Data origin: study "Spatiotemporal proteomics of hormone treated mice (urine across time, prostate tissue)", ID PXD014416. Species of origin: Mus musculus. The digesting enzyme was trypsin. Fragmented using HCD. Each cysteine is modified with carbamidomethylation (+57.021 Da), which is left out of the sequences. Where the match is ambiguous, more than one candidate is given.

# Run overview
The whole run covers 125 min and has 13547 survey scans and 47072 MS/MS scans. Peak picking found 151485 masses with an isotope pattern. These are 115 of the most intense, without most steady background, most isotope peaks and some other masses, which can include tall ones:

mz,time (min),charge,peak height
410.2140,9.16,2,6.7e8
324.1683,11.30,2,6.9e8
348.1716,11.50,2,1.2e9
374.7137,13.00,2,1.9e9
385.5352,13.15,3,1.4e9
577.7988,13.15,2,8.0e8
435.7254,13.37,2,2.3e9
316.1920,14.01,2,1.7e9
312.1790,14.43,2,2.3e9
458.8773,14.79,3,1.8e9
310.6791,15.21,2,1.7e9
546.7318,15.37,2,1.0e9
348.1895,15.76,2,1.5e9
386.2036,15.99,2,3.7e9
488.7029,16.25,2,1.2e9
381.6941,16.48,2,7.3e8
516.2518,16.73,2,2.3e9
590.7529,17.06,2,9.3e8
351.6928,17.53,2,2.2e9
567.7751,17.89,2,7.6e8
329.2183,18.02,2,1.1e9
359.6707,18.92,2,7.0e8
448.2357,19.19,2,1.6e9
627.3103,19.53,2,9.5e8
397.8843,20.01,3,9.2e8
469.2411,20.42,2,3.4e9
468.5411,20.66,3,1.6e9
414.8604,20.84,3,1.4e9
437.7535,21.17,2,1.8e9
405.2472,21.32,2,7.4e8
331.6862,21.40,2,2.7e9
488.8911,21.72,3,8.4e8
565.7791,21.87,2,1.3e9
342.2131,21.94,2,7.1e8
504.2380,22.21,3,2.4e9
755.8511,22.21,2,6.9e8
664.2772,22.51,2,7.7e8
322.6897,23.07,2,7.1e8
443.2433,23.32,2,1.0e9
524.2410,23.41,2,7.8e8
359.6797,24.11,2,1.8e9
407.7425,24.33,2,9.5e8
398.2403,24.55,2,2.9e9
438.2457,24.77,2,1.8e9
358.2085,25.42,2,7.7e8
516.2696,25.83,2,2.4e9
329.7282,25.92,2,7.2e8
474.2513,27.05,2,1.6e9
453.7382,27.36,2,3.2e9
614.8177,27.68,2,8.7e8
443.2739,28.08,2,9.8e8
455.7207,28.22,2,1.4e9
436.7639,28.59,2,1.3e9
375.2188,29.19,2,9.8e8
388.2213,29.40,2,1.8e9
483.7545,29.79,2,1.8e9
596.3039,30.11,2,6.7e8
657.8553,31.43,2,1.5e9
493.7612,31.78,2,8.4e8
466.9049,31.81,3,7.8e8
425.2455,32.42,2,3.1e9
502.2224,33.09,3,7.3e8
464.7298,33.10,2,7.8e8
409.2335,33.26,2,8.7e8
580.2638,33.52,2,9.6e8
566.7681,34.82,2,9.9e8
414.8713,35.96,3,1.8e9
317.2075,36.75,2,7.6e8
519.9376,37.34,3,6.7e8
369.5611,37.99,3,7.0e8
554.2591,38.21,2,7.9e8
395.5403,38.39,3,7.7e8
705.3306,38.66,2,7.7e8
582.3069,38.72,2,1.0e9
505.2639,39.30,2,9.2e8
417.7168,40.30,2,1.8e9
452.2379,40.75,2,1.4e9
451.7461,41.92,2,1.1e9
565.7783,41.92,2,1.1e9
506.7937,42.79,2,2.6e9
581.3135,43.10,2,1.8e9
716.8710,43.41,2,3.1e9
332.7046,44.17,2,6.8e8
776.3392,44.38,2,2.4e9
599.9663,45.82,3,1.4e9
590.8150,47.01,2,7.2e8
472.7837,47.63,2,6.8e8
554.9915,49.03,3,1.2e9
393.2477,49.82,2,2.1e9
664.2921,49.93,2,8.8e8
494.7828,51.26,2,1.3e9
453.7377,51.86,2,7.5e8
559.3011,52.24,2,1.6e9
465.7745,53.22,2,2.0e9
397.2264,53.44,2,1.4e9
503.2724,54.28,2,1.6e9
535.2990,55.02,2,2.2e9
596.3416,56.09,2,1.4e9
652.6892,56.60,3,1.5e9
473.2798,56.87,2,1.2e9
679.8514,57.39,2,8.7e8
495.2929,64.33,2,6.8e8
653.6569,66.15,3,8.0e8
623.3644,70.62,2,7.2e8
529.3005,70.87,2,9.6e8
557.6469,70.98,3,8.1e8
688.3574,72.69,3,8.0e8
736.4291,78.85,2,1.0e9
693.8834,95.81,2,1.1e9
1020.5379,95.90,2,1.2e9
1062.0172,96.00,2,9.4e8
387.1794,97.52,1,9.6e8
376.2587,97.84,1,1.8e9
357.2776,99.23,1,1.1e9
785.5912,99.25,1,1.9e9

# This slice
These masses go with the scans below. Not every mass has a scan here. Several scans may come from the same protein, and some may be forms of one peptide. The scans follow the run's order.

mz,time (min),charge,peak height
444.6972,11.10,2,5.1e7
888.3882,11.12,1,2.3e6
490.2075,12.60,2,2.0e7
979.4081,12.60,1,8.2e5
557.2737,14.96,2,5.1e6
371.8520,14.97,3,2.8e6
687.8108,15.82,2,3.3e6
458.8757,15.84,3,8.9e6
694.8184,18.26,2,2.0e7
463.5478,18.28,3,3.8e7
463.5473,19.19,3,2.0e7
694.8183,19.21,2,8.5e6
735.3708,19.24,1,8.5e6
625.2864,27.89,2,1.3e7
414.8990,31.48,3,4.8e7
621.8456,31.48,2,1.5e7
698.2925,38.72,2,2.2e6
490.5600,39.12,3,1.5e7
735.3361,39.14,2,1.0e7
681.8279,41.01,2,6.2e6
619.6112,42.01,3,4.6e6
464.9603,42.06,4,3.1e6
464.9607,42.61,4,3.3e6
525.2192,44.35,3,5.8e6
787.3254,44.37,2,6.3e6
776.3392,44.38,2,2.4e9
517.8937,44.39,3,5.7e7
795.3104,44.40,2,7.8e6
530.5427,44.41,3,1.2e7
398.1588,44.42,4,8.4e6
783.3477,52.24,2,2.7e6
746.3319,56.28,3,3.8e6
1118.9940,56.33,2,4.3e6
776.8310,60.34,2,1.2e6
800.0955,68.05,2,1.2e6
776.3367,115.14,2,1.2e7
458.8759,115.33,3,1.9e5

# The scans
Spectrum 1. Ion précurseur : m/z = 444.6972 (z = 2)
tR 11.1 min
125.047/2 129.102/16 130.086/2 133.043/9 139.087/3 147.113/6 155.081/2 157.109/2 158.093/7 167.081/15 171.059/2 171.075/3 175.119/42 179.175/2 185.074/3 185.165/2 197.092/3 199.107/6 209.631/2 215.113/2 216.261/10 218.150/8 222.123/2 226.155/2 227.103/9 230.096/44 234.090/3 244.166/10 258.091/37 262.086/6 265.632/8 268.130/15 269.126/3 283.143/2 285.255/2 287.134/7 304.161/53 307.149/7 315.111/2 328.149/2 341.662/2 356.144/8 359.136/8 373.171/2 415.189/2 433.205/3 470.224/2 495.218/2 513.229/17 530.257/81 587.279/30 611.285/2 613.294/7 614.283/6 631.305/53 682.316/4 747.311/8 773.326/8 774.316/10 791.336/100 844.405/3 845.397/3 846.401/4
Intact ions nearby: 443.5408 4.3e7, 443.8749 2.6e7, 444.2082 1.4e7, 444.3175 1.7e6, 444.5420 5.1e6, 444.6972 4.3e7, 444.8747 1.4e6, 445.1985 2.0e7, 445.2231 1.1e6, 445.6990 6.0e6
Match: PCTPEER (99%)
Source protein: Mucin-2 (Fcgbpl1, E9PVG8)
Explained peaks: 175.12 (y1); 304.16 (y2); 433.21 (y3); 530.26 (y4); 265.63 (y4²⁺); 631.31 (y5); 791.34 (y6); 258.09 (b2); 359.14 (b3); 157.11 (y1-H2O); 158.09 (y1-NH3); 287.13 (y2-NH3); 415.19 (y3-H2O); 513.23 (y4-NH3); 613.29 (y5-H2O); 614.28 (y5-NH3); 307.15 (y5-H2O²⁺); 773.33 (y6-H2O); 774.32 (y6-NH3); 230.10 (a2); 199.11 (int(TP)); 227.10 (int(PE)); 234.09 (int(CT-CO)); 262.09 (int(CT)); 328.15 (int(TPE)); 356.14 (int(PEE)); 133.04 (imm(C(cam)))

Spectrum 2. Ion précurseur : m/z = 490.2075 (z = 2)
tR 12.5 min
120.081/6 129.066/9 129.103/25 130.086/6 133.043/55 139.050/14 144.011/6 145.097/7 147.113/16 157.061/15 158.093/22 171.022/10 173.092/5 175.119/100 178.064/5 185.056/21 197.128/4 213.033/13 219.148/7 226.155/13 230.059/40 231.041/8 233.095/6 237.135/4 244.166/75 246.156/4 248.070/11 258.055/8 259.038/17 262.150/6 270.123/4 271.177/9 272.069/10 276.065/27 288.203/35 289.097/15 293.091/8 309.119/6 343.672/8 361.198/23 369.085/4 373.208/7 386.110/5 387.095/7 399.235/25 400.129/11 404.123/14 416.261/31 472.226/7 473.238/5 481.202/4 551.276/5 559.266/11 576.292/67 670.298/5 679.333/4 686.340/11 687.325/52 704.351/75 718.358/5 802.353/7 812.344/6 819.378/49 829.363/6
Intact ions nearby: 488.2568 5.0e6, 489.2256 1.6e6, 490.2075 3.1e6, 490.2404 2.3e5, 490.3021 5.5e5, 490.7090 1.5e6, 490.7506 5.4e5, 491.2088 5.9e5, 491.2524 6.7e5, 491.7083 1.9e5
Match: CDQCQLR (99%)
Source protein: Mucin-2 (Fcgbpl1, E9PVG8)
Explained peaks: 175.12 (y1); 288.20 (y2); 416.26 (y3); 576.29 (y4); 704.35 (y5); 819.38 (y6); 276.07 (b2); 404.12 (b3); 158.09 (y1-NH3); 271.18 (y2-NH3); 399.24 (y3-NH3); 559.27 (y4-NH3); 687.33 (y5-NH3); 802.35 (y6-NH3); 258.06 (b2-H2O); 386.11 (b3-H2O); 387.10 (b3-NH3); 133.04 (a1); 248.07 (a2); 481.20 (prec-H2O²⁺); 289.10 (int(QC))

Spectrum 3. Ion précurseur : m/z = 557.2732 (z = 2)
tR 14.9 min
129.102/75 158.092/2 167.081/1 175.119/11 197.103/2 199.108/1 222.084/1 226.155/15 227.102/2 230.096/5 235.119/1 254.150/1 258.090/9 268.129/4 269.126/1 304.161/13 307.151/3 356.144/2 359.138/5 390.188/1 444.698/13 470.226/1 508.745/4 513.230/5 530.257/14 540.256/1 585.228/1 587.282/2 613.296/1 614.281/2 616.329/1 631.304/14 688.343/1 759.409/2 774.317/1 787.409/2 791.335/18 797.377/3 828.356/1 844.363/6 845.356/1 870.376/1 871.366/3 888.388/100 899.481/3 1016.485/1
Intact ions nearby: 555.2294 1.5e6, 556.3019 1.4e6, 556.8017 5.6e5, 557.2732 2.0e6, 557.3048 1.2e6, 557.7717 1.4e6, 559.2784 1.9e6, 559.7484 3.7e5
Against scan 1, this peptide measures about 225.15 Da heavier. Shared peaks include that scan's y1, y2, y4, y5 and y6.
Match: PKPCTPEER (99%)
Source protein: Mucin-2 (Fcgbpl1, E9PVG8)
Explained peaks: 175.12 (y1); 304.16 (y2); 530.26 (y4); 631.30 (y5); 791.34 (y6); 888.39 (y7); 444.70 (y7²⁺); 1016.49 (y8); 508.75 (y8²⁺); 226.16 (b2); 158.09 (y1-NH3); 513.23 (y4-NH3); 613.30 (y5-H2O); 614.28 (y5-NH3); 307.15 (y5-H2O²⁺); 870.38 (y7-H2O); 871.37 (y7-NH3); 199.11 (int(TP)); 227.10 (int(PE)); 230.10 (int(PC-CO)); 258.09 (int(PC)); 356.14 (int(PEE)); 359.14 (int(PCT))

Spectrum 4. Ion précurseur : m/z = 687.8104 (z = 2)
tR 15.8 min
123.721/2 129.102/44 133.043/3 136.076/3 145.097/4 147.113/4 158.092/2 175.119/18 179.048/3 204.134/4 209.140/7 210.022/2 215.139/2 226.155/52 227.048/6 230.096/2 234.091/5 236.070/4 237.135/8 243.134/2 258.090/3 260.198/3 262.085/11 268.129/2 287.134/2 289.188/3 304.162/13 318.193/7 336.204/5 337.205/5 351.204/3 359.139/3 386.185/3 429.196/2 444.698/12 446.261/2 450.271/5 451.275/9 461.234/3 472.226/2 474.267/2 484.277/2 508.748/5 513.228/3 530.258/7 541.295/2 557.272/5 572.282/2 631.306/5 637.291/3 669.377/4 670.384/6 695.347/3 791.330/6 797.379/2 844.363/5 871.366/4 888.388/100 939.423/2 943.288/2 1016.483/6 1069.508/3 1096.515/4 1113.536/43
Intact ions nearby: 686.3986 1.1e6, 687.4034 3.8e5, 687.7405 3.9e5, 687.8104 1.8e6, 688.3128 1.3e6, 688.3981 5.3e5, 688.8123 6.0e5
Against scan 3, this peptide measures about 261.07 Da heavier. Recurring here: that scan's y2, y4, y5, y6, y7, y7²⁺, y8 and y8²⁺.
Match: TCPKPCTPEER (99%)
Source protein: Mucin-2 (Fcgbpl1, E9PVG8)
Explained peaks: 175.12 (y1); 304.16 (y2); 530.26 (y4); 631.31 (y5); 791.33 (y6); 888.39 (y7); 444.70 (y7²⁺); 1016.48 (y8); 508.75 (y8²⁺); 1113.54 (y9); 557.27 (y9²⁺); 637.29 (y10²⁺); 262.09 (b2); 359.14 (b3); 158.09 (y1-NH3); 287.13 (y2-NH3); 513.23 (y4-NH3); 871.37 (y7-NH3); 1096.52 (y9-NH3); 234.09 (a2); 226.16 (int(PK)); 230.10 (int(CP-CO)); 258.09 (int(CP)); 386.19 (int(CPK)); 133.04 (imm(C(cam)))

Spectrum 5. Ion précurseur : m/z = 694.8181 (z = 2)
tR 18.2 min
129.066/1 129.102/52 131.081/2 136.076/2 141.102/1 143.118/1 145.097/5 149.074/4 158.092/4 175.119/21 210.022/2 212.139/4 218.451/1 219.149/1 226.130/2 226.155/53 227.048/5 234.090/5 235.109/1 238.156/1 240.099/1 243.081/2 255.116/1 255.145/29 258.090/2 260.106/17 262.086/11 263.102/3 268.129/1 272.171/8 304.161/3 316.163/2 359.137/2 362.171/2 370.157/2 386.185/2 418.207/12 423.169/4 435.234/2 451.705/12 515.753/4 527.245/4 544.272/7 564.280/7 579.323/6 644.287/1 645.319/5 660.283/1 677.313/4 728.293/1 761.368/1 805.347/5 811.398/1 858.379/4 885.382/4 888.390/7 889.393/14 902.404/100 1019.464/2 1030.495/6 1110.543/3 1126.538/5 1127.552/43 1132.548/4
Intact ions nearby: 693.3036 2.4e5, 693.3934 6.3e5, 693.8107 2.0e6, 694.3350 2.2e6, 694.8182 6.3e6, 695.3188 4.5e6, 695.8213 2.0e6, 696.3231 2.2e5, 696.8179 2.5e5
Compared with scan 4, this peptide measures about 14.02 Da heavier. Shared peaks include that scan's b2, b3, y1 and y2. Shifted by that mass, divided by the ion's charge: scan 4's y4 to 544.27, y5 to 645.32, y6 to 805.35, y7 to 902.40, y7²⁺ to 451.71.
Match: TCPKPCTPE[Methyl]ER (85%); alternatively TCPKPCTPEE[Methyl]R (5%)
Source protein: Mucin-2 (Fcgbpl1, E9PVG8)
Explained peaks for the first candidate: 175.12 (y1); 304.16 (y2); 544.27 (y4); 645.32 (y5); 805.35 (y6); 902.40 (y7); 451.71 (y7²⁺); 1030.50 (y8); 515.75 (y8²⁺); 1127.55 (y9); 564.28 (y9²⁺); 644.29 (y10²⁺); 262.09 (b2); 359.14 (b3); 158.09 (y1-NH3); 527.25 (y4-NH3); 885.38 (y7-NH3); 234.09 (a2); 226.16 (int(PK)); 258.09 (int(CP)); 386.19 (int(CPK)); 728.29 (int(PCTPE[Methyl]E))

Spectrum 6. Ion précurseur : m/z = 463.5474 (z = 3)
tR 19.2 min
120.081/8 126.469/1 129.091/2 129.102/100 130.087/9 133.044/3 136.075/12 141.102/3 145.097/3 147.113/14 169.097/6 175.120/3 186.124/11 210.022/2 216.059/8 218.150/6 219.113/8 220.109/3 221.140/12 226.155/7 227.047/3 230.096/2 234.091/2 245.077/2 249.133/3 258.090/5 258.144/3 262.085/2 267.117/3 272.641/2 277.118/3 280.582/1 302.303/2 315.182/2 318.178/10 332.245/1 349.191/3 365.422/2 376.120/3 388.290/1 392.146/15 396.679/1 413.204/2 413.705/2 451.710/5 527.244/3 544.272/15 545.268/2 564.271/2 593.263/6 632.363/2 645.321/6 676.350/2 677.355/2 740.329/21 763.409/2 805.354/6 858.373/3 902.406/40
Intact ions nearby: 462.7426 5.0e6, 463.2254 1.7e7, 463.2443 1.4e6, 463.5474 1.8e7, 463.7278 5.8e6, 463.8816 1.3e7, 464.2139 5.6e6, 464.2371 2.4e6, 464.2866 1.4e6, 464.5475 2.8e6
The same neutral mass as scan 5, in a different charge state. A modification may sit on another residue here, which would move the fragments between the two sites. Recurring here: that scan's b2, y1, y4, y5, y6, y7 and y7²⁺.
Match: TCPKPCTPEE[Methyl]R (85%)
Source protein: Mucin-2 (Fcgbpl1, E9PVG8)
Explained peaks: 175.12 (y1); 318.18 (y2); 544.27 (y4); 272.64 (y4²⁺); 645.32 (y5); 805.35 (y6); 902.41 (y7); 451.71 (y7²⁺); 262.09 (b2); 527.24 (y4-NH3); 234.09 (a2); 133.04 (imm(C(cam)))

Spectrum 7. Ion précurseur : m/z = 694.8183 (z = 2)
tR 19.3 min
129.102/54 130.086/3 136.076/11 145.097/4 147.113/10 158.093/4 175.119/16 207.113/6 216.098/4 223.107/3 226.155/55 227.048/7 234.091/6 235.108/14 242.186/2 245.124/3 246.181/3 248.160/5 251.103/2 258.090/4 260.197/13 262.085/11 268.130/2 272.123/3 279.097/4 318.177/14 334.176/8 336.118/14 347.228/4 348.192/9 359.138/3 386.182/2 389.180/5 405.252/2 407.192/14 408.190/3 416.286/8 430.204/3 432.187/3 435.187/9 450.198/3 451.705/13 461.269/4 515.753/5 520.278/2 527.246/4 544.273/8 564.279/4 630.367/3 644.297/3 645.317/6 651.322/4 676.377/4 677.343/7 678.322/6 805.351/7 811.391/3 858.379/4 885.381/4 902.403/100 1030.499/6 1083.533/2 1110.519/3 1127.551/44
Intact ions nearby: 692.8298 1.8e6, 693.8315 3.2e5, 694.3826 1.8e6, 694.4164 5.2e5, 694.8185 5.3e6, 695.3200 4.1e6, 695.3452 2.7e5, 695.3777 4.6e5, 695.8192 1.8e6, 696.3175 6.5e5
Same precursor as scan 5. A modification may sit on another residue here, which would move the fragments between the two sites. Shared peaks include that scan's y6, y7, y7²⁺, y8, y8²⁺, y9, y9²⁺ and y10²⁺.
Match: TCPKPCTPEE[Methyl]R (85%)
Source protein: Mucin-2 (Fcgbpl1, E9PVG8)
Explained peaks: 175.12 (y1); 318.18 (y2); 544.27 (y4); 645.32 (y5); 805.35 (y6); 902.40 (y7); 451.71 (y7²⁺); 1030.50 (y8); 515.75 (y8²⁺); 1127.55 (y9); 564.28 (y9²⁺); 644.30 (y10²⁺); 262.09 (b2); 359.14 (b3); 158.09 (y1-NH3); 527.25 (y4-NH3); 885.38 (y7-NH3); 1110.52 (y9-NH3); 234.09 (a2); 226.16 (int(PK)); 258.09 (int(CP)); 386.18 (int(CPK))

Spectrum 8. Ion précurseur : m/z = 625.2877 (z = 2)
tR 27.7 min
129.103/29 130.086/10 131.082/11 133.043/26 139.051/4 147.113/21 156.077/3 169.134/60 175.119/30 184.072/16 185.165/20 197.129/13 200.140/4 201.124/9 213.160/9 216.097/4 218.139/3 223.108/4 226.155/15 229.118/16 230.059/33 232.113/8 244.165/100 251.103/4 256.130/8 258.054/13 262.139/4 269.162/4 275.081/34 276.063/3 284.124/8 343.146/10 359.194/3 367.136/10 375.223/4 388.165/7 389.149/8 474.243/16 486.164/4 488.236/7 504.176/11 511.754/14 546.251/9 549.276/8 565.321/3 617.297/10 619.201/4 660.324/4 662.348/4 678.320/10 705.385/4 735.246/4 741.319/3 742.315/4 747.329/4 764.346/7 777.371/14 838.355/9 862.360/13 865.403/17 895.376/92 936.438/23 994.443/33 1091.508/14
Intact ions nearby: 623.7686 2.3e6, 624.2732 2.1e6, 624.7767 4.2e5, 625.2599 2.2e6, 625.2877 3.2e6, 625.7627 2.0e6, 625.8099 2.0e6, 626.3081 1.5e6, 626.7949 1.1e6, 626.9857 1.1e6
Match: SAPVGCETICR (99%)
Source protein: Mucin-2 (Fcgbpl1, E9PVG8)
Explained peaks: 175.12 (y1); 549.28 (y4); 678.32 (y5); 838.36 (y6); 895.38 (y7); 994.44 (y8); 1091.51 (y9); 546.25 (y9²⁺); 256.13 (b3); 131.08 (a2); 133.04 (imm(C(cam)))

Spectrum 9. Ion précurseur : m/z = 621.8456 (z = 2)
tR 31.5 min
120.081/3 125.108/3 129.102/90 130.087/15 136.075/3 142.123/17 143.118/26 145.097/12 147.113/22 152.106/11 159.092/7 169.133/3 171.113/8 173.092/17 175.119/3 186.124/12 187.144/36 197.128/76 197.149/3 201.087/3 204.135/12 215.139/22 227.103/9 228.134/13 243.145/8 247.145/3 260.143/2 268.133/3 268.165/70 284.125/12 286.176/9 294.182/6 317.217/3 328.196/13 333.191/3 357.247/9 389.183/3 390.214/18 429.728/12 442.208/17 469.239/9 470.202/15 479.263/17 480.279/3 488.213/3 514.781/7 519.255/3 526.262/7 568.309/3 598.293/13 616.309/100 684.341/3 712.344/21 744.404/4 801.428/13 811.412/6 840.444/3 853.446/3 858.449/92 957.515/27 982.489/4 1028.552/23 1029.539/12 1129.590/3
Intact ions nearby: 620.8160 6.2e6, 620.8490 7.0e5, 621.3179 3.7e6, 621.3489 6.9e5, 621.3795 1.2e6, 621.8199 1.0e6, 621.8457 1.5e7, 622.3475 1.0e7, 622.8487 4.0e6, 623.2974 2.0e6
Match: LTAVGGKPEGWK (99%)
Source protein: Mucin-2 (Fcgbpl1, E9PVG8)
Explained peaks: 147.11 (y1); 333.19 (y2); 390.21 (y3); 519.26 (y4); 616.31 (y5); 744.40 (y6); 801.43 (y7); 858.45 (y8); 429.73 (y8²⁺); 957.52 (y9); 479.26 (y9²⁺); 1028.55 (y10); 514.78 (y10²⁺); 1129.59 (y11); 215.14 (b2); 286.18 (b3); 129.10 (y1-H2O); 130.09 (y1-NH3); 598.29 (y5-H2O); 840.44 (y8-H2O); 197.13 (b2-H2O); 268.17 (b3-H2O); 187.14 (a2); 143.12 (int(AV-CO)); 145.10 (int(TA-CO)); 171.11 (int(AV)); 173.09 (int(TA)); 186.12 (int(GK)); 227.10 (int(PE)); 228.13 (int(AVG)); 243.15 (int(GGK)); 284.13 (int(PEG)); 470.20 (int(PEGW)); 159.09 (imm(W))

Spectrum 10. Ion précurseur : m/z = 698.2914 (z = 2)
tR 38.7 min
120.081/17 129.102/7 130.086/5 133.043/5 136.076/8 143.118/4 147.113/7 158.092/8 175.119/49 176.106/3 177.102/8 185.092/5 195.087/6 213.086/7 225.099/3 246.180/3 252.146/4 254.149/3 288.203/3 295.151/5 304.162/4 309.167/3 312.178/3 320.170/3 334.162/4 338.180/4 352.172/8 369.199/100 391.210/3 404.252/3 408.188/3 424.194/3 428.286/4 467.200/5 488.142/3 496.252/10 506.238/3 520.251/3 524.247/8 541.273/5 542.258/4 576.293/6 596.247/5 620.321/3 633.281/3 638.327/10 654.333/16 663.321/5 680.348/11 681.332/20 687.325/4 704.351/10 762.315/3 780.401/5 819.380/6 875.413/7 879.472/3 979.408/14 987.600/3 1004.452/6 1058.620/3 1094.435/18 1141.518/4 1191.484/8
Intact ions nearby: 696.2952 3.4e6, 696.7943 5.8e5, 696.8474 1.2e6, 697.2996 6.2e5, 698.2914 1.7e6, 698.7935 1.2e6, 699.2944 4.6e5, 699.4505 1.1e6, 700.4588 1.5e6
Compared with scan 2, this peptide measures about 416.17 Da heavier. The peaks in common include scan 2's y1, y2, y4, y5 and y6.
Match: GFPDCDQCQLR (99%)
Source protein: Mucin-2 (Fcgbpl1, E9PVG8)
Explained peaks: 175.12 (y1); 288.20 (y2); 576.29 (y4); 704.35 (y5); 819.38 (y6); 979.41 (y7); 1094.44 (y8); 1191.48 (y9); 596.25 (y9²⁺); 158.09 (y1-NH3); 687.33 (y5-NH3); 177.10 (a2); 488.14 (int(PDCD)); 120.08 (imm(F)); 133.04 (imm(C(cam)))

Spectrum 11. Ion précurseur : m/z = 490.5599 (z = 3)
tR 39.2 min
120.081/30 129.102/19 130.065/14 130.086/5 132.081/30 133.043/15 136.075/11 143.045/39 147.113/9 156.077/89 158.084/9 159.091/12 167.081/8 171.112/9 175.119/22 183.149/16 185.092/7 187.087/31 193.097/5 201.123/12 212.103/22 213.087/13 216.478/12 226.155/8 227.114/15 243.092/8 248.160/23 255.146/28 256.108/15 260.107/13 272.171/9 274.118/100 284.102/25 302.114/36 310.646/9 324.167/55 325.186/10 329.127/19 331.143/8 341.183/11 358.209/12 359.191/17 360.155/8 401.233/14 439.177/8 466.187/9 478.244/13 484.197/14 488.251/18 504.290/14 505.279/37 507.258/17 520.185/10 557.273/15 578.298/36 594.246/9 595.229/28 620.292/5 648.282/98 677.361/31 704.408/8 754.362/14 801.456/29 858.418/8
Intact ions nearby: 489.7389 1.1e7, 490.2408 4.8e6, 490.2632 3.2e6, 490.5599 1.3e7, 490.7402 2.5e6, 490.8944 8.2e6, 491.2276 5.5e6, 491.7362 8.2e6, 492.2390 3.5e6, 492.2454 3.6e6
Match: KPDFCPLQCPAH (99%)
Source protein: Mucin-2 (Fcgbpl1, E9PVG8)
Explained peaks: 156.08 (y1); 227.11 (y2); 324.17 (y3); 484.20 (y4); 226.16 (b2); 341.18 (b3); 488.25 (b4); 648.28 (b5); 858.42 (b7); 466.19 (y4-H2O); 595.23 (y5-NH3); 329.13 (int(CPA)); 360.16 (int(PDF)); 520.19 (int(PDFC)); 120.08 (imm(F)); 133.04 (imm(C(cam)))

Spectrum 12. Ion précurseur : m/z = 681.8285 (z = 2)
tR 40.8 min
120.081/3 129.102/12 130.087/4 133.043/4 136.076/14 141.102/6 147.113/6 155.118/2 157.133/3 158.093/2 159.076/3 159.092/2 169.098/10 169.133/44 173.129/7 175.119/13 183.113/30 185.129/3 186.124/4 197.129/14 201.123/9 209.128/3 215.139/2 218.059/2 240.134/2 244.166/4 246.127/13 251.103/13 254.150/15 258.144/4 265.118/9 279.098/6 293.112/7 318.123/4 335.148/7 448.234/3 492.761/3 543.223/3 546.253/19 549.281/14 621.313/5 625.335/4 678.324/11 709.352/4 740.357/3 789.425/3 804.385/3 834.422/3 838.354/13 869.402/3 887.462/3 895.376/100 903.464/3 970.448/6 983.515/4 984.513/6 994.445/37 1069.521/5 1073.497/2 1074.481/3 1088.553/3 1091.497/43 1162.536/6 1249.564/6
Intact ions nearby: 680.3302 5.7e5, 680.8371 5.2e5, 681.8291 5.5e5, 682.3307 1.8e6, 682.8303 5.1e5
Relative to scan 8, this peptide measures about 113.08 Da heavier. Shared peaks include that scan's y1, y4, y5, y6, y7, y8, y9 and y9²⁺.
Match: LSAPVGCETICR (99%)
Source protein: Mucin-2 (Fcgbpl1, E9PVG8)
Explained peaks: 175.12 (y1); 335.15 (y2); 448.23 (y3); 549.28 (y4); 678.32 (y5); 838.35 (y6); 895.38 (y7); 994.45 (y8); 1091.50 (y9); 546.25 (y9²⁺); 1162.54 (y10); 1249.56 (y11); 201.12 (b2); 158.09 (y1-NH3); 318.12 (y2-NH3); 1073.50 (y9-H2O); 1074.48 (y9-NH3); 183.11 (b2-H2O); 254.15 (b3-H2O); 173.13 (a2); 244.17 (a3); 141.10 (int(AP-CO)); 159.08 (int(SA)); 169.10 (int(AP)); 169.13 (int(PV-CO)); 197.13 (int(PV)); 215.14 (int(TI)); 218.06 (int(GC)); 543.22 (int(PVGCE)); 133.04 (imm(C(cam)))

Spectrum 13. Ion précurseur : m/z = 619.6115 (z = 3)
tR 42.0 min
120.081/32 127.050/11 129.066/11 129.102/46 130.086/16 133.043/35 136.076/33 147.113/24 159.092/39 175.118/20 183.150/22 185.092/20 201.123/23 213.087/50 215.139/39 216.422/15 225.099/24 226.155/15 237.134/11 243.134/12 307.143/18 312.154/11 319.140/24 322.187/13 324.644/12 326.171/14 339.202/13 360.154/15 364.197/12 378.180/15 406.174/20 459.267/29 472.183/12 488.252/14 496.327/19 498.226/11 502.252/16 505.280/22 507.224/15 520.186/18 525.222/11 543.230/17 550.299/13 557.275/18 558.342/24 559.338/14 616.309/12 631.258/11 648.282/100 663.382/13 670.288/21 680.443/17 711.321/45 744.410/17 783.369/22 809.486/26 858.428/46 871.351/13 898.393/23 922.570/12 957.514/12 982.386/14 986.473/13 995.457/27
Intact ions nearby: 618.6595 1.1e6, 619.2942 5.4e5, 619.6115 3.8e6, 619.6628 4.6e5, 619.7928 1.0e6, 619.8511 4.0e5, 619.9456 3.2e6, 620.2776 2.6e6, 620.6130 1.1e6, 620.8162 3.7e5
Against scan 11, the neutral mass is about 387.15 Da heavier. Recurring here: scan 11's b2, b4 and b5. Moved by the same mass: scan 11's y1 to 543.23 (y4 here), y3 to 711.32 (y6 here), y4 to 871.35 (y7 here).
Match: KPDFCPLQCPAHSHY (99%)
Source protein: Mucin-2 (Fcgbpl1, E9PVG8)
Explained peaks: 319.14 (y2); 406.17 (y3); 543.23 (y4); 711.32 (y6); 871.35 (y7); 226.16 (b2); 488.25 (b4); 648.28 (b5); 324.64 (b5²⁺); 986.47 (b8); 525.22 (y4-H2O); 982.39 (y8-NH3); 631.26 (b5-NH3); 339.20 (int(PLQ)); 360.15 (int(PDF)); 520.19 (int(PDFC)); 120.08 (imm(F)); 133.04 (imm(C(cam))); 136.08 (imm(Y))

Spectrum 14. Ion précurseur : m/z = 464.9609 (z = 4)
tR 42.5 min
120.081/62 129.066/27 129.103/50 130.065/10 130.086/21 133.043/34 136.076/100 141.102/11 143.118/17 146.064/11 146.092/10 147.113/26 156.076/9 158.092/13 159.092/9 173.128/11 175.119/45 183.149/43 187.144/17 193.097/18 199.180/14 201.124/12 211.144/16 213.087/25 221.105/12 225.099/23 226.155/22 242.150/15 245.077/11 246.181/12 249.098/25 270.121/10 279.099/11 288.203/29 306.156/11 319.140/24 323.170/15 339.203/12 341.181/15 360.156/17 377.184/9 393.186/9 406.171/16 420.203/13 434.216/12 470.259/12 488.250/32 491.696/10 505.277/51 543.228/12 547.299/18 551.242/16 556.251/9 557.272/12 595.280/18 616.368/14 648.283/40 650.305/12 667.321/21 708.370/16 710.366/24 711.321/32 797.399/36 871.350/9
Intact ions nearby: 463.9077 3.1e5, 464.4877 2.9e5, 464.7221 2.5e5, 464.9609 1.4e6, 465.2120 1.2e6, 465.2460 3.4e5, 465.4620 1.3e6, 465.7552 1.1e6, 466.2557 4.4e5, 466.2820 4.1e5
Same neutral mass as scan 13, in a different charge state. Shared peaks include that scan's b2, b4, b5, y2, y3, y4, y6 and y7.
Match: KPDFCPLQCPAHSHY (99%)
Source protein: Mucin-2 (Fcgbpl1, E9PVG8)
Explained peaks: 319.14 (y2); 406.17 (y3); 543.23 (y4); 711.32 (y6); 871.35 (y7); 226.16 (b2); 341.18 (b3); 488.25 (b4); 648.28 (b5); 491.70 (y8-NH3²⁺); 323.17 (b3-H2O); 306.16 (int(PAH)); 339.20 (int(PLQ)); 360.16 (int(PDF)); 393.19 (int(PAHS)); 667.32 (int(PLQCPA)); 120.08 (imm(F)); 133.04 (imm(C(cam))); 136.08 (imm(Y))

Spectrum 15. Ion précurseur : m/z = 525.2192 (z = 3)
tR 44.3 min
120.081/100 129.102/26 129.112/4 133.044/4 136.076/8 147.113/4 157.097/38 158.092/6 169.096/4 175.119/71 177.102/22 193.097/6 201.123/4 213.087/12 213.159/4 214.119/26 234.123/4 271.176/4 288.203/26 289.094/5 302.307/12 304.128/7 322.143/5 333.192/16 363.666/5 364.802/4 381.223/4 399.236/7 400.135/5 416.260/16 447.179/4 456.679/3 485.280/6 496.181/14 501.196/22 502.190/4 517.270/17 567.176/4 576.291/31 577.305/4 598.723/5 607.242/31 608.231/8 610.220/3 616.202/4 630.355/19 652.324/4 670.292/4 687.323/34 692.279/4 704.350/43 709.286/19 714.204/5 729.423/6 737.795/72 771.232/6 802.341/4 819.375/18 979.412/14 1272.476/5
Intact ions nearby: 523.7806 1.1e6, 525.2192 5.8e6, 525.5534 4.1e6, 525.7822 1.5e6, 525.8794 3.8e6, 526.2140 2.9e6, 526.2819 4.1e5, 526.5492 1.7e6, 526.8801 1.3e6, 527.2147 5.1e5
Compared with scan 10, this peptide measures about 178.07 Da heavier. Recurring here: scan 10's y1, y2, y4, y5, y6 and y7.
Match: VGGFPDCDQCQLR and a sodium ion in place of a proton (+21.982 Da), position not fixed by the fragments (90%)
Source protein: Mucin-2 (Fcgbpl1, E9PVG8)
Explained peaks: 175.12 (y1); 288.20 (y2); 416.26 (y3); 576.29 (y4); 704.35 (y5); 819.38 (y6); 979.41 (y7); 607.24 (y9²⁺); 709.29 (y11²⁺); 737.80 (y12²⁺); 157.10 (b2); 214.12 (b3); 158.09 (y1-NH3); 271.18 (y2-NH3); 399.24 (y3-NH3); 687.32 (y5-NH3); 802.34 (y6-NH3); 598.72 (y9-NH3²⁺); 129.10 (a2); 289.09 (int(QC)); 120.08 (imm(F)); 129.11 (imm(R)); 133.04 (imm(C(cam)))

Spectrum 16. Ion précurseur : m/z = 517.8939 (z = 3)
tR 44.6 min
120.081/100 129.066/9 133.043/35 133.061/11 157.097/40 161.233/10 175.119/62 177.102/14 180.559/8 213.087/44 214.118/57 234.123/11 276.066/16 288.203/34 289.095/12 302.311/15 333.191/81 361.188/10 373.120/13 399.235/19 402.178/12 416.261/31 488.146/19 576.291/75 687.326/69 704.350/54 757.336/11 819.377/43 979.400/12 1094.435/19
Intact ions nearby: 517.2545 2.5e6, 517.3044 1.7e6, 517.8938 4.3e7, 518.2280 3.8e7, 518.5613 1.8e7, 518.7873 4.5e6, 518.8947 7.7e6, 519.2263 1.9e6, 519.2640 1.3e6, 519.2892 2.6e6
Relative to scan 15, this peptide measures about 21.98 Da lighter. Recurring here: scan 15's b3, y1, y2, y3, y4, y5, y6 and y7.
Match: VGGFPDCDQCQLR (99%)
Source protein: Mucin-2 (Fcgbpl1, E9PVG8)
Explained peaks: 175.12 (y1); 288.20 (y2); 416.26 (y3); 576.29 (y4); 704.35 (y5); 819.38 (y6); 979.40 (y7); 1094.44 (y8); 157.10 (b2); 214.12 (b3); 361.19 (b4); 399.24 (y3-NH3); 687.33 (y5-NH3); 333.19 (a4); 213.09 (int(PD)); 276.07 (int(DC)); 289.10 (int(QC)); 373.12 (int(PDC)); 402.18 (int(CQL)); 488.15 (int(PDCD)); 120.08 (imm(F)); 133.04 (imm(C(cam)))

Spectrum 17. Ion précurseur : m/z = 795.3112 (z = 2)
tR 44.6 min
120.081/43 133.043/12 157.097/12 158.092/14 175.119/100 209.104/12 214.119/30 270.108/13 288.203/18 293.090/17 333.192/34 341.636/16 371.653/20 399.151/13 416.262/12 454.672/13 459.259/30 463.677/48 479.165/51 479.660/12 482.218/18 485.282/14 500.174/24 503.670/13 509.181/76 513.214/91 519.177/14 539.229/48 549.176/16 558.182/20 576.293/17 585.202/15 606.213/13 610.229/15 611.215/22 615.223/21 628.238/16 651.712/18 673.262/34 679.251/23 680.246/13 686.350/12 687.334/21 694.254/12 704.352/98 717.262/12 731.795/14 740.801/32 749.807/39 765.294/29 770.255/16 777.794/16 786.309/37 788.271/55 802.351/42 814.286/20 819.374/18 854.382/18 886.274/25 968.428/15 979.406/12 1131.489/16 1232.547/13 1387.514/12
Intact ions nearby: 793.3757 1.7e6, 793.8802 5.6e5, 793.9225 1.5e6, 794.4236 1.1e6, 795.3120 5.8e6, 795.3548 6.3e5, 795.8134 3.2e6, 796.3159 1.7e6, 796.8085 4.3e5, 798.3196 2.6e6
Compared with scan 16, the neutral mass is about 37.95 Da heavier. Shared peaks include scan 16's b3, y1, y2, y3, y4, y5, y6 and y7.
Match: VGGFPDCDQCQLR + a calcium ion in place of two protons (+37.947 Da) (site open) (90%)
Source protein: Mucin-2 (Fcgbpl1, E9PVG8)
Explained peaks: 175.12 (y1); 288.20 (y2); 416.26 (y3); 576.29 (y4); 704.35 (y5); 819.37 (y6); 979.41 (y7); 615.22 (y9²⁺); 717.26 (y11²⁺); 157.10 (b2); 214.12 (b3); 611.22 (b6); 886.27 (b8); 158.09 (y1-NH3); 802.35 (y6-NH3); 558.18 (y8-NH3²⁺); 606.21 (y9-H2O²⁺); 680.25 (y10-NH3²⁺); 786.31 (prec-H2O²⁺); 120.08 (imm(F)); 133.04 (imm(C(cam)))

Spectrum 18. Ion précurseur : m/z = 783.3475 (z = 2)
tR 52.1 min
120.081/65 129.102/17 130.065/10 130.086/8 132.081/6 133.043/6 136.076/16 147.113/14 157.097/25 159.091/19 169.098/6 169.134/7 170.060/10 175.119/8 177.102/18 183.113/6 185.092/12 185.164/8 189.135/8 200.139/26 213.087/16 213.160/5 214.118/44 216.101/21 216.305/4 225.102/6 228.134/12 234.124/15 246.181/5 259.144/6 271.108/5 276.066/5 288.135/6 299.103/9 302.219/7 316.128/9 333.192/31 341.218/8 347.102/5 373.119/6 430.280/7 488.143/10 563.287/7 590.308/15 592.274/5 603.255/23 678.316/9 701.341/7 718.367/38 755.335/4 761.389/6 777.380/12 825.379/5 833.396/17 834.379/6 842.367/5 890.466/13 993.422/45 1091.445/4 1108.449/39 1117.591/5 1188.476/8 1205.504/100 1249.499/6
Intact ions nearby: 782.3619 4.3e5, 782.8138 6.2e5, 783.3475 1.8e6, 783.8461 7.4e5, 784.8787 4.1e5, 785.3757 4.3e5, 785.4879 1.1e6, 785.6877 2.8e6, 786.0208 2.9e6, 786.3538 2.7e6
Relative to scan 16, the neutral mass is about 14.02 Da heavier. Recurring here: scan 16's b2 and b3. Moved by the same mass: scan 16's y1 to 189.14, y2 to 302.22, y3 to 430.28, y4 to 590.31, y5 to 718.37.
Match: VGGFPDCDQCQLR[Methyl] (90%)
Source protein: Mucin-2 (Fcgbpl1, E9PVG8)
Explained peaks: 189.14 (y1); 302.22 (y2); 430.28 (y3); 590.31 (y4); 718.37 (y5); 833.40 (y6); 993.42 (y7); 1108.45 (y8); 1205.50 (y9); 603.26 (y9²⁺); 157.10 (b2); 214.12 (b3); 701.34 (y5-NH3); 1188.48 (y9-NH3); 129.10 (a2); 185.09 (int(PD-CO)); 213.09 (int(PD)); 276.07 (int(DC)); 373.12 (int(PDC)); 488.14 (int(PDCD)); 120.08 (imm(F)); 133.04 (imm(C(cam)))

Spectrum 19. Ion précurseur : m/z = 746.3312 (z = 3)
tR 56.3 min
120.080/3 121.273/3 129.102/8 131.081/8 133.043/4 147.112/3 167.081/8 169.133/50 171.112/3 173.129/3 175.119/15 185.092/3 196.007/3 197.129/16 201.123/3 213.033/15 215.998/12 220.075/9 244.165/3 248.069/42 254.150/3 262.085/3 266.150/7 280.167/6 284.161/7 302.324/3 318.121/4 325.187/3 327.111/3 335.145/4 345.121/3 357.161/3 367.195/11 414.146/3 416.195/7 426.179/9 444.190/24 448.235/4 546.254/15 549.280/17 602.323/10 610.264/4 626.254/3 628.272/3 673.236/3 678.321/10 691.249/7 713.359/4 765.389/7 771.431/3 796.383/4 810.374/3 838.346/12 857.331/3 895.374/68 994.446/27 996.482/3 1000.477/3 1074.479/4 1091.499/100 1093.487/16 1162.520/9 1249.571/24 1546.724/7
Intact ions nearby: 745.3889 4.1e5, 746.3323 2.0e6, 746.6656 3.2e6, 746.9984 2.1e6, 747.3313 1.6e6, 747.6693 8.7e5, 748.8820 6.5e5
Compared with scan 12, the neutral mass is about 874.33 Da heavier. The peaks in common include scan 12's y5, y6, y7, y8, y9, y9²⁺, y10 and y11.
Match: SCPVSCPSLSAPVGCETICR (99%)
Source protein: Mucin-2 (Fcgbpl1, E9PVG8)
Explained peaks: 175.12 (y1); 335.15 (y2); 448.24 (y3); 549.28 (y4); 678.32 (y5); 838.35 (y6); 895.37 (y7); 994.45 (y8); 1091.50 (y9); 546.25 (y9²⁺); 1162.52 (y10); 1249.57 (y11); 1546.72 (y14); 248.07 (b2); 345.12 (b3); 444.19 (b4); 691.25 (b6); 318.12 (y2-NH3); 1074.48 (y9-NH3); 327.11 (b3-H2O); 426.18 (b4-H2O); 673.24 (b6-H2O); 857.33 (b8-H2O); 220.08 (a2); 416.20 (a4); 167.08 (int(PS-H2O)); 169.13 (int(PV-CO)); 173.13 (int(SL-CO)); 185.09 (int(PS)); 197.13 (int(PV)); 201.12 (int(SL)); 254.15 (int(PVG)); 266.15 (int(PVS-H2O)); 284.16 (int(PVS)); 325.19 (int(APVG)); 357.16 (int(CPV)); 628.27 (int(PVSCPS)); 133.04 (imm(C(cam)))

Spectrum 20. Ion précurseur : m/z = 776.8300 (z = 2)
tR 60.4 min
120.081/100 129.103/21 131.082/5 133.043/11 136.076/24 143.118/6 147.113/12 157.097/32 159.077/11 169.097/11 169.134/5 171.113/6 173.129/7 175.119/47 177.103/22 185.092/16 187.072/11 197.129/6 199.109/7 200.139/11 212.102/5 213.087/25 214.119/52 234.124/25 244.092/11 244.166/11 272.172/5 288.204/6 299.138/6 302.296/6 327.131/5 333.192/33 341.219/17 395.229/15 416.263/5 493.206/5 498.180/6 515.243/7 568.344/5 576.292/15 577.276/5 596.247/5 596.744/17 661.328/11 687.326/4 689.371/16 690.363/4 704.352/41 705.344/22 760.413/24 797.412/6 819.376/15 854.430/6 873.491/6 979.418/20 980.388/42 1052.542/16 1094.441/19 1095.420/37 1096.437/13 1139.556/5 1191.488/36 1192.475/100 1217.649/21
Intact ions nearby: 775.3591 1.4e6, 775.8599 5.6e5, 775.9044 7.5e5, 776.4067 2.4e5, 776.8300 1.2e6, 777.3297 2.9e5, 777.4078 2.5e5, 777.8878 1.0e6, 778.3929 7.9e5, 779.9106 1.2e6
Match: VGGFPDCDQCQLR via the M+1 peak (45%); alternatively VGGFPDCDQ[Deamidated]CQLR (10%)
Source protein: Mucin-2 (Fcgbpl1, E9PVG8), if the peptide is right
Explained peaks for the first candidate: 175.12 (y1); 288.20 (y2); 416.26 (y3); 576.29 (y4); 704.35 (y5); 819.38 (y6); 979.42 (y7); 1094.44 (y8); 1191.49 (y9); 596.25 (y9²⁺); 157.10 (b2); 214.12 (b3); 687.33 (y5-NH3); 129.10 (a2); 120.08 (imm(F)); 133.04 (imm(C(cam))); 596.74 (y9²⁺ M+1)

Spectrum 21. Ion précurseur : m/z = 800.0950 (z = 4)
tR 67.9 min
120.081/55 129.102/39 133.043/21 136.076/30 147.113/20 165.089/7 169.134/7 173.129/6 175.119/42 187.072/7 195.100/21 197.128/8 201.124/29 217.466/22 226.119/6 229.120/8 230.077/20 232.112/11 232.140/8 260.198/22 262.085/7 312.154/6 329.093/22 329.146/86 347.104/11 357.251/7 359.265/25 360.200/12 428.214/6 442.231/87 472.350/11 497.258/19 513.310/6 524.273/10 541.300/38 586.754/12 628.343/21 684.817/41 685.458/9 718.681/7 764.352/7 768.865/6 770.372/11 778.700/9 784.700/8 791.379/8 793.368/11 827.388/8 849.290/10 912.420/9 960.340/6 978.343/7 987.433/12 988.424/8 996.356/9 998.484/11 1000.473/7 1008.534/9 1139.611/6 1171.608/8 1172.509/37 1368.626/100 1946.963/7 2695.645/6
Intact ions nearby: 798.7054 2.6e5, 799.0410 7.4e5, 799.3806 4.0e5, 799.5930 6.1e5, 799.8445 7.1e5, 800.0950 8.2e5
Match: EGCVCDAGFVLSGDTCVPVGQCGCLHQGR via the M+2 peak (90%)
Source protein: Mucin-2 (Fcgbpl1, E9PVG8)
Explained peaks: 175.12 (y1); 232.14 (y2); 360.20 (y3); 497.26 (y4); 770.37 (y6); 827.39 (y7); 987.43 (y8); 1172.51 (y10); 586.75 (y10²⁺); 1368.63 (y12); 684.82 (y12²⁺); 187.07 (b2); 347.10 (b3); 849.29 (b8); 996.36 (b9); 329.09 (b3-H2O); 978.34 (b9-H2O); 120.08 (imm(F)); 133.04 (imm(C(cam)))

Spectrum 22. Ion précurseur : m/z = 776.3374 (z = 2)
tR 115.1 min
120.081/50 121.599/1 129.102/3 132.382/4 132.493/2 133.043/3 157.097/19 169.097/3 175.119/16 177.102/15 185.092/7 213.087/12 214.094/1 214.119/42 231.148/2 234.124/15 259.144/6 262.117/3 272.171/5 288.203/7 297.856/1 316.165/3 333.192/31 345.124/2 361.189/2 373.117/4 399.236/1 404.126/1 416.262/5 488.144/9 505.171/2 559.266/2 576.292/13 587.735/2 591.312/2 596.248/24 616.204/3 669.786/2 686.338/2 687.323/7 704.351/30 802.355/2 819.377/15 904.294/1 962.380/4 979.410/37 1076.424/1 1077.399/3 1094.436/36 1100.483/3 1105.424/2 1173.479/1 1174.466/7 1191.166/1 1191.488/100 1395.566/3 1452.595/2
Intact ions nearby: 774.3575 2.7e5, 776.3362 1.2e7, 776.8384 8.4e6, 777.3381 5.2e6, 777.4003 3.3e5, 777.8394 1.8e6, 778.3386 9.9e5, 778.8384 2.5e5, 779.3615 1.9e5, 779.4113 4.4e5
The same neutral mass as scan 16, in a different charge state, but 71 min later. Shared peaks include scan 16's y1, y2, y3, y4, y5, y6, y7 and y8.
Match: VGGFPDCDQCQLR (99%)
Source protein: Mucin-2 (Fcgbpl1, E9PVG8)
Explained peaks: 175.12 (y1); 288.20 (y2); 416.26 (y3); 576.29 (y4); 704.35 (y5); 819.38 (y6); 979.41 (y7); 1094.44 (y8); 1191.49 (y9); 596.25 (y9²⁺); 669.79 (y10²⁺); 1452.60 (y12); 157.10 (b2); 214.12 (b3); 361.19 (b4); 399.24 (y3-NH3); 559.27 (y4-NH3); 687.32 (y5-NH3); 802.36 (y6-NH3); 962.38 (y7-NH3); 1076.42 (y8-H2O); 1173.48 (y9-H2O); 1174.47 (y9-NH3); 587.74 (y9-NH3²⁺); 129.10 (a2); 333.19 (a4); 185.09 (int(PD-CO)); 213.09 (int(PD)); 262.12 (int(GGF)); 373.12 (int(PDC)); 404.13 (int(CDQ)); 488.14 (int(PDCD)); 616.20 (int(PDCDQ)); 120.08 (imm(F)); 133.04 (imm(C(cam)))

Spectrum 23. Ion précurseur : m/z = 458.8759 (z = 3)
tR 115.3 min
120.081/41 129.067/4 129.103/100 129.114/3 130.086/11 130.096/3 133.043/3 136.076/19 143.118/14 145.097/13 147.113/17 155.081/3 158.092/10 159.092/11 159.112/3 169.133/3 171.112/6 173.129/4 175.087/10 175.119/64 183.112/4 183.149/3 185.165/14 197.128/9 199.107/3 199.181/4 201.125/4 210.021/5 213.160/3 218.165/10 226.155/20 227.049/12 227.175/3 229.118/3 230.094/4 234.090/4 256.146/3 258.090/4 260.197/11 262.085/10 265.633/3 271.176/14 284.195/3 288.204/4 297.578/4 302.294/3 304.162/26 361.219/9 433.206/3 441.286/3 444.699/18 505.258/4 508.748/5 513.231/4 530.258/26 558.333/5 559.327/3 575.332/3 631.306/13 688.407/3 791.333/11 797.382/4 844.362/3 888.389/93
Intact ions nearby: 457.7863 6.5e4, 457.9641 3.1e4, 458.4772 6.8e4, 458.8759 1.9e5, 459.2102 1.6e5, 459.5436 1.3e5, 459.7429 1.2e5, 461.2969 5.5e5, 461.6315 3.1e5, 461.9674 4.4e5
Same neutral mass as scan 4, at another charge, but 100 min later. Shared peaks include scan 4's y1, y2, y4, y5, y6, y7, y7²⁺ and y8²⁺.
Match: TCPKPCTPEER (99%)
Source protein: Mucin-2 (Fcgbpl1, E9PVG8)
Explained peaks: 175.12 (y1); 304.16 (y2); 433.21 (y3); 530.26 (y4); 265.63 (y4²⁺); 631.31 (y5); 791.33 (y6); 888.39 (y7); 444.70 (y7²⁺); 508.75 (y8²⁺); 262.09 (b2); 158.09 (y1-NH3); 513.23 (y4-NH3); 234.09 (a2); 129.11 (imm(R)); 133.04 (imm(C(cam)))

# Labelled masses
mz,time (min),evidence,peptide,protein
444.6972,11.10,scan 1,PCTPEER,Fcgbpl1
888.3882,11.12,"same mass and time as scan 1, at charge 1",PCTPEER,Fcgbpl1
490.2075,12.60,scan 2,CDQCQLR,Fcgbpl1
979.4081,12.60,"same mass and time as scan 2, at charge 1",CDQCQLR,Fcgbpl1
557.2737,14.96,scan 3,PKPCTPEER,Fcgbpl1
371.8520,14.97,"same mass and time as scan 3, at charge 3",PKPCTPEER,Fcgbpl1
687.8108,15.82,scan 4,TCPKPCTPEER,Fcgbpl1
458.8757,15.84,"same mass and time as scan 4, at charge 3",TCPKPCTPEER,Fcgbpl1
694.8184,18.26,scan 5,TCPKPCTPE[Methyl]ER (site uncertain),Fcgbpl1
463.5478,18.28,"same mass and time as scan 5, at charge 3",TCPKPCTPE[Methyl]ER (site uncertain),Fcgbpl1
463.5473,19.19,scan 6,TCPKPCTPEE[Methyl]R,Fcgbpl1
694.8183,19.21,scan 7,TCPKPCTPEE[Methyl]R,Fcgbpl1
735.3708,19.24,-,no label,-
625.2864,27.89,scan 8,SAPVGCETICR,Fcgbpl1
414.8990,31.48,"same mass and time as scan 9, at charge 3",LTAVGGKPEGWK,Fcgbpl1
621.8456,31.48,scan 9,LTAVGGKPEGWK,Fcgbpl1
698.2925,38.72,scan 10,GFPDCDQCQLR,Fcgbpl1
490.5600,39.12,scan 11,KPDFCPLQCPAH,Fcgbpl1
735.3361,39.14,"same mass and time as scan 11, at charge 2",KPDFCPLQCPAH,Fcgbpl1
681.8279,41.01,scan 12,LSAPVGCETICR,Fcgbpl1
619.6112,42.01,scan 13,KPDFCPLQCPAHSHY,Fcgbpl1
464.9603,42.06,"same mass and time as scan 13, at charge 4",KPDFCPLQCPAHSHY,Fcgbpl1
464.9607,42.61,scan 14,KPDFCPLQCPAHSHY,Fcgbpl1
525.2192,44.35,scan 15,"VGGFPDCDQCQLR and a sodium ion in place of a proton (+21.982 Da), position not fixed by the fragments",Fcgbpl1
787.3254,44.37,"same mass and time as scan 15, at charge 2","VGGFPDCDQCQLR, carrying a sodium ion in place of a proton (+21.982 Da) at an undetermined site",Fcgbpl1
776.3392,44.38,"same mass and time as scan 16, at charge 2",VGGFPDCDQCQLR,Fcgbpl1
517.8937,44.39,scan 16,VGGFPDCDQCQLR,Fcgbpl1
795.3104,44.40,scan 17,VGGFPDCDQCQLR + a calcium ion in place of two protons (+37.947 Da) (site open),Fcgbpl1
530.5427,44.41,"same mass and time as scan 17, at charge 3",VGGFPDCDQCQLR with a calcium ion in place of two protons (+37.947 Da) (unlocalised),Fcgbpl1
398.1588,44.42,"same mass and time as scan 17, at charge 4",VGGFPDCDQCQLR + a calcium ion in place of two protons (+37.947 Da) (site open),Fcgbpl1
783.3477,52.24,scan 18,VGGFPDCDQCQLR[Methyl],Fcgbpl1
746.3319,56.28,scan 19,SCPVSCPSLSAPVGCETICR,Fcgbpl1
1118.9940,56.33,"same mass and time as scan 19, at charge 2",SCPVSCPSLSAPVGCETICR,Fcgbpl1
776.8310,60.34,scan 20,VGGFPDCDQCQLR via the M+1 peak (only a guess),"Fcgbpl1, if the peptide is right"
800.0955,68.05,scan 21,EGCVCDAGFVLSGDTCVPVGQCGCLHQGR via the M+2 peak,Fcgbpl1
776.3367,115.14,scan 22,VGGFPDCDQCQLR,Fcgbpl1
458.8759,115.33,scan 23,TCPKPCTPEER,Fcgbpl1

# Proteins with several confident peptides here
- Scans 1, 2, 3, 4, 5, 6, 7, 8, 9, 10, 11, 12, 13, 14, 15, 16, 17, 18, 19, 21, 22 and 23: 13 peptides of Mucin-2 (Fcgbpl1, E9PVG8). These scans cover residues 1801-1836, 1908-1922 and 1928-1976 of its 2581 residues. Scan 20 may belong here too.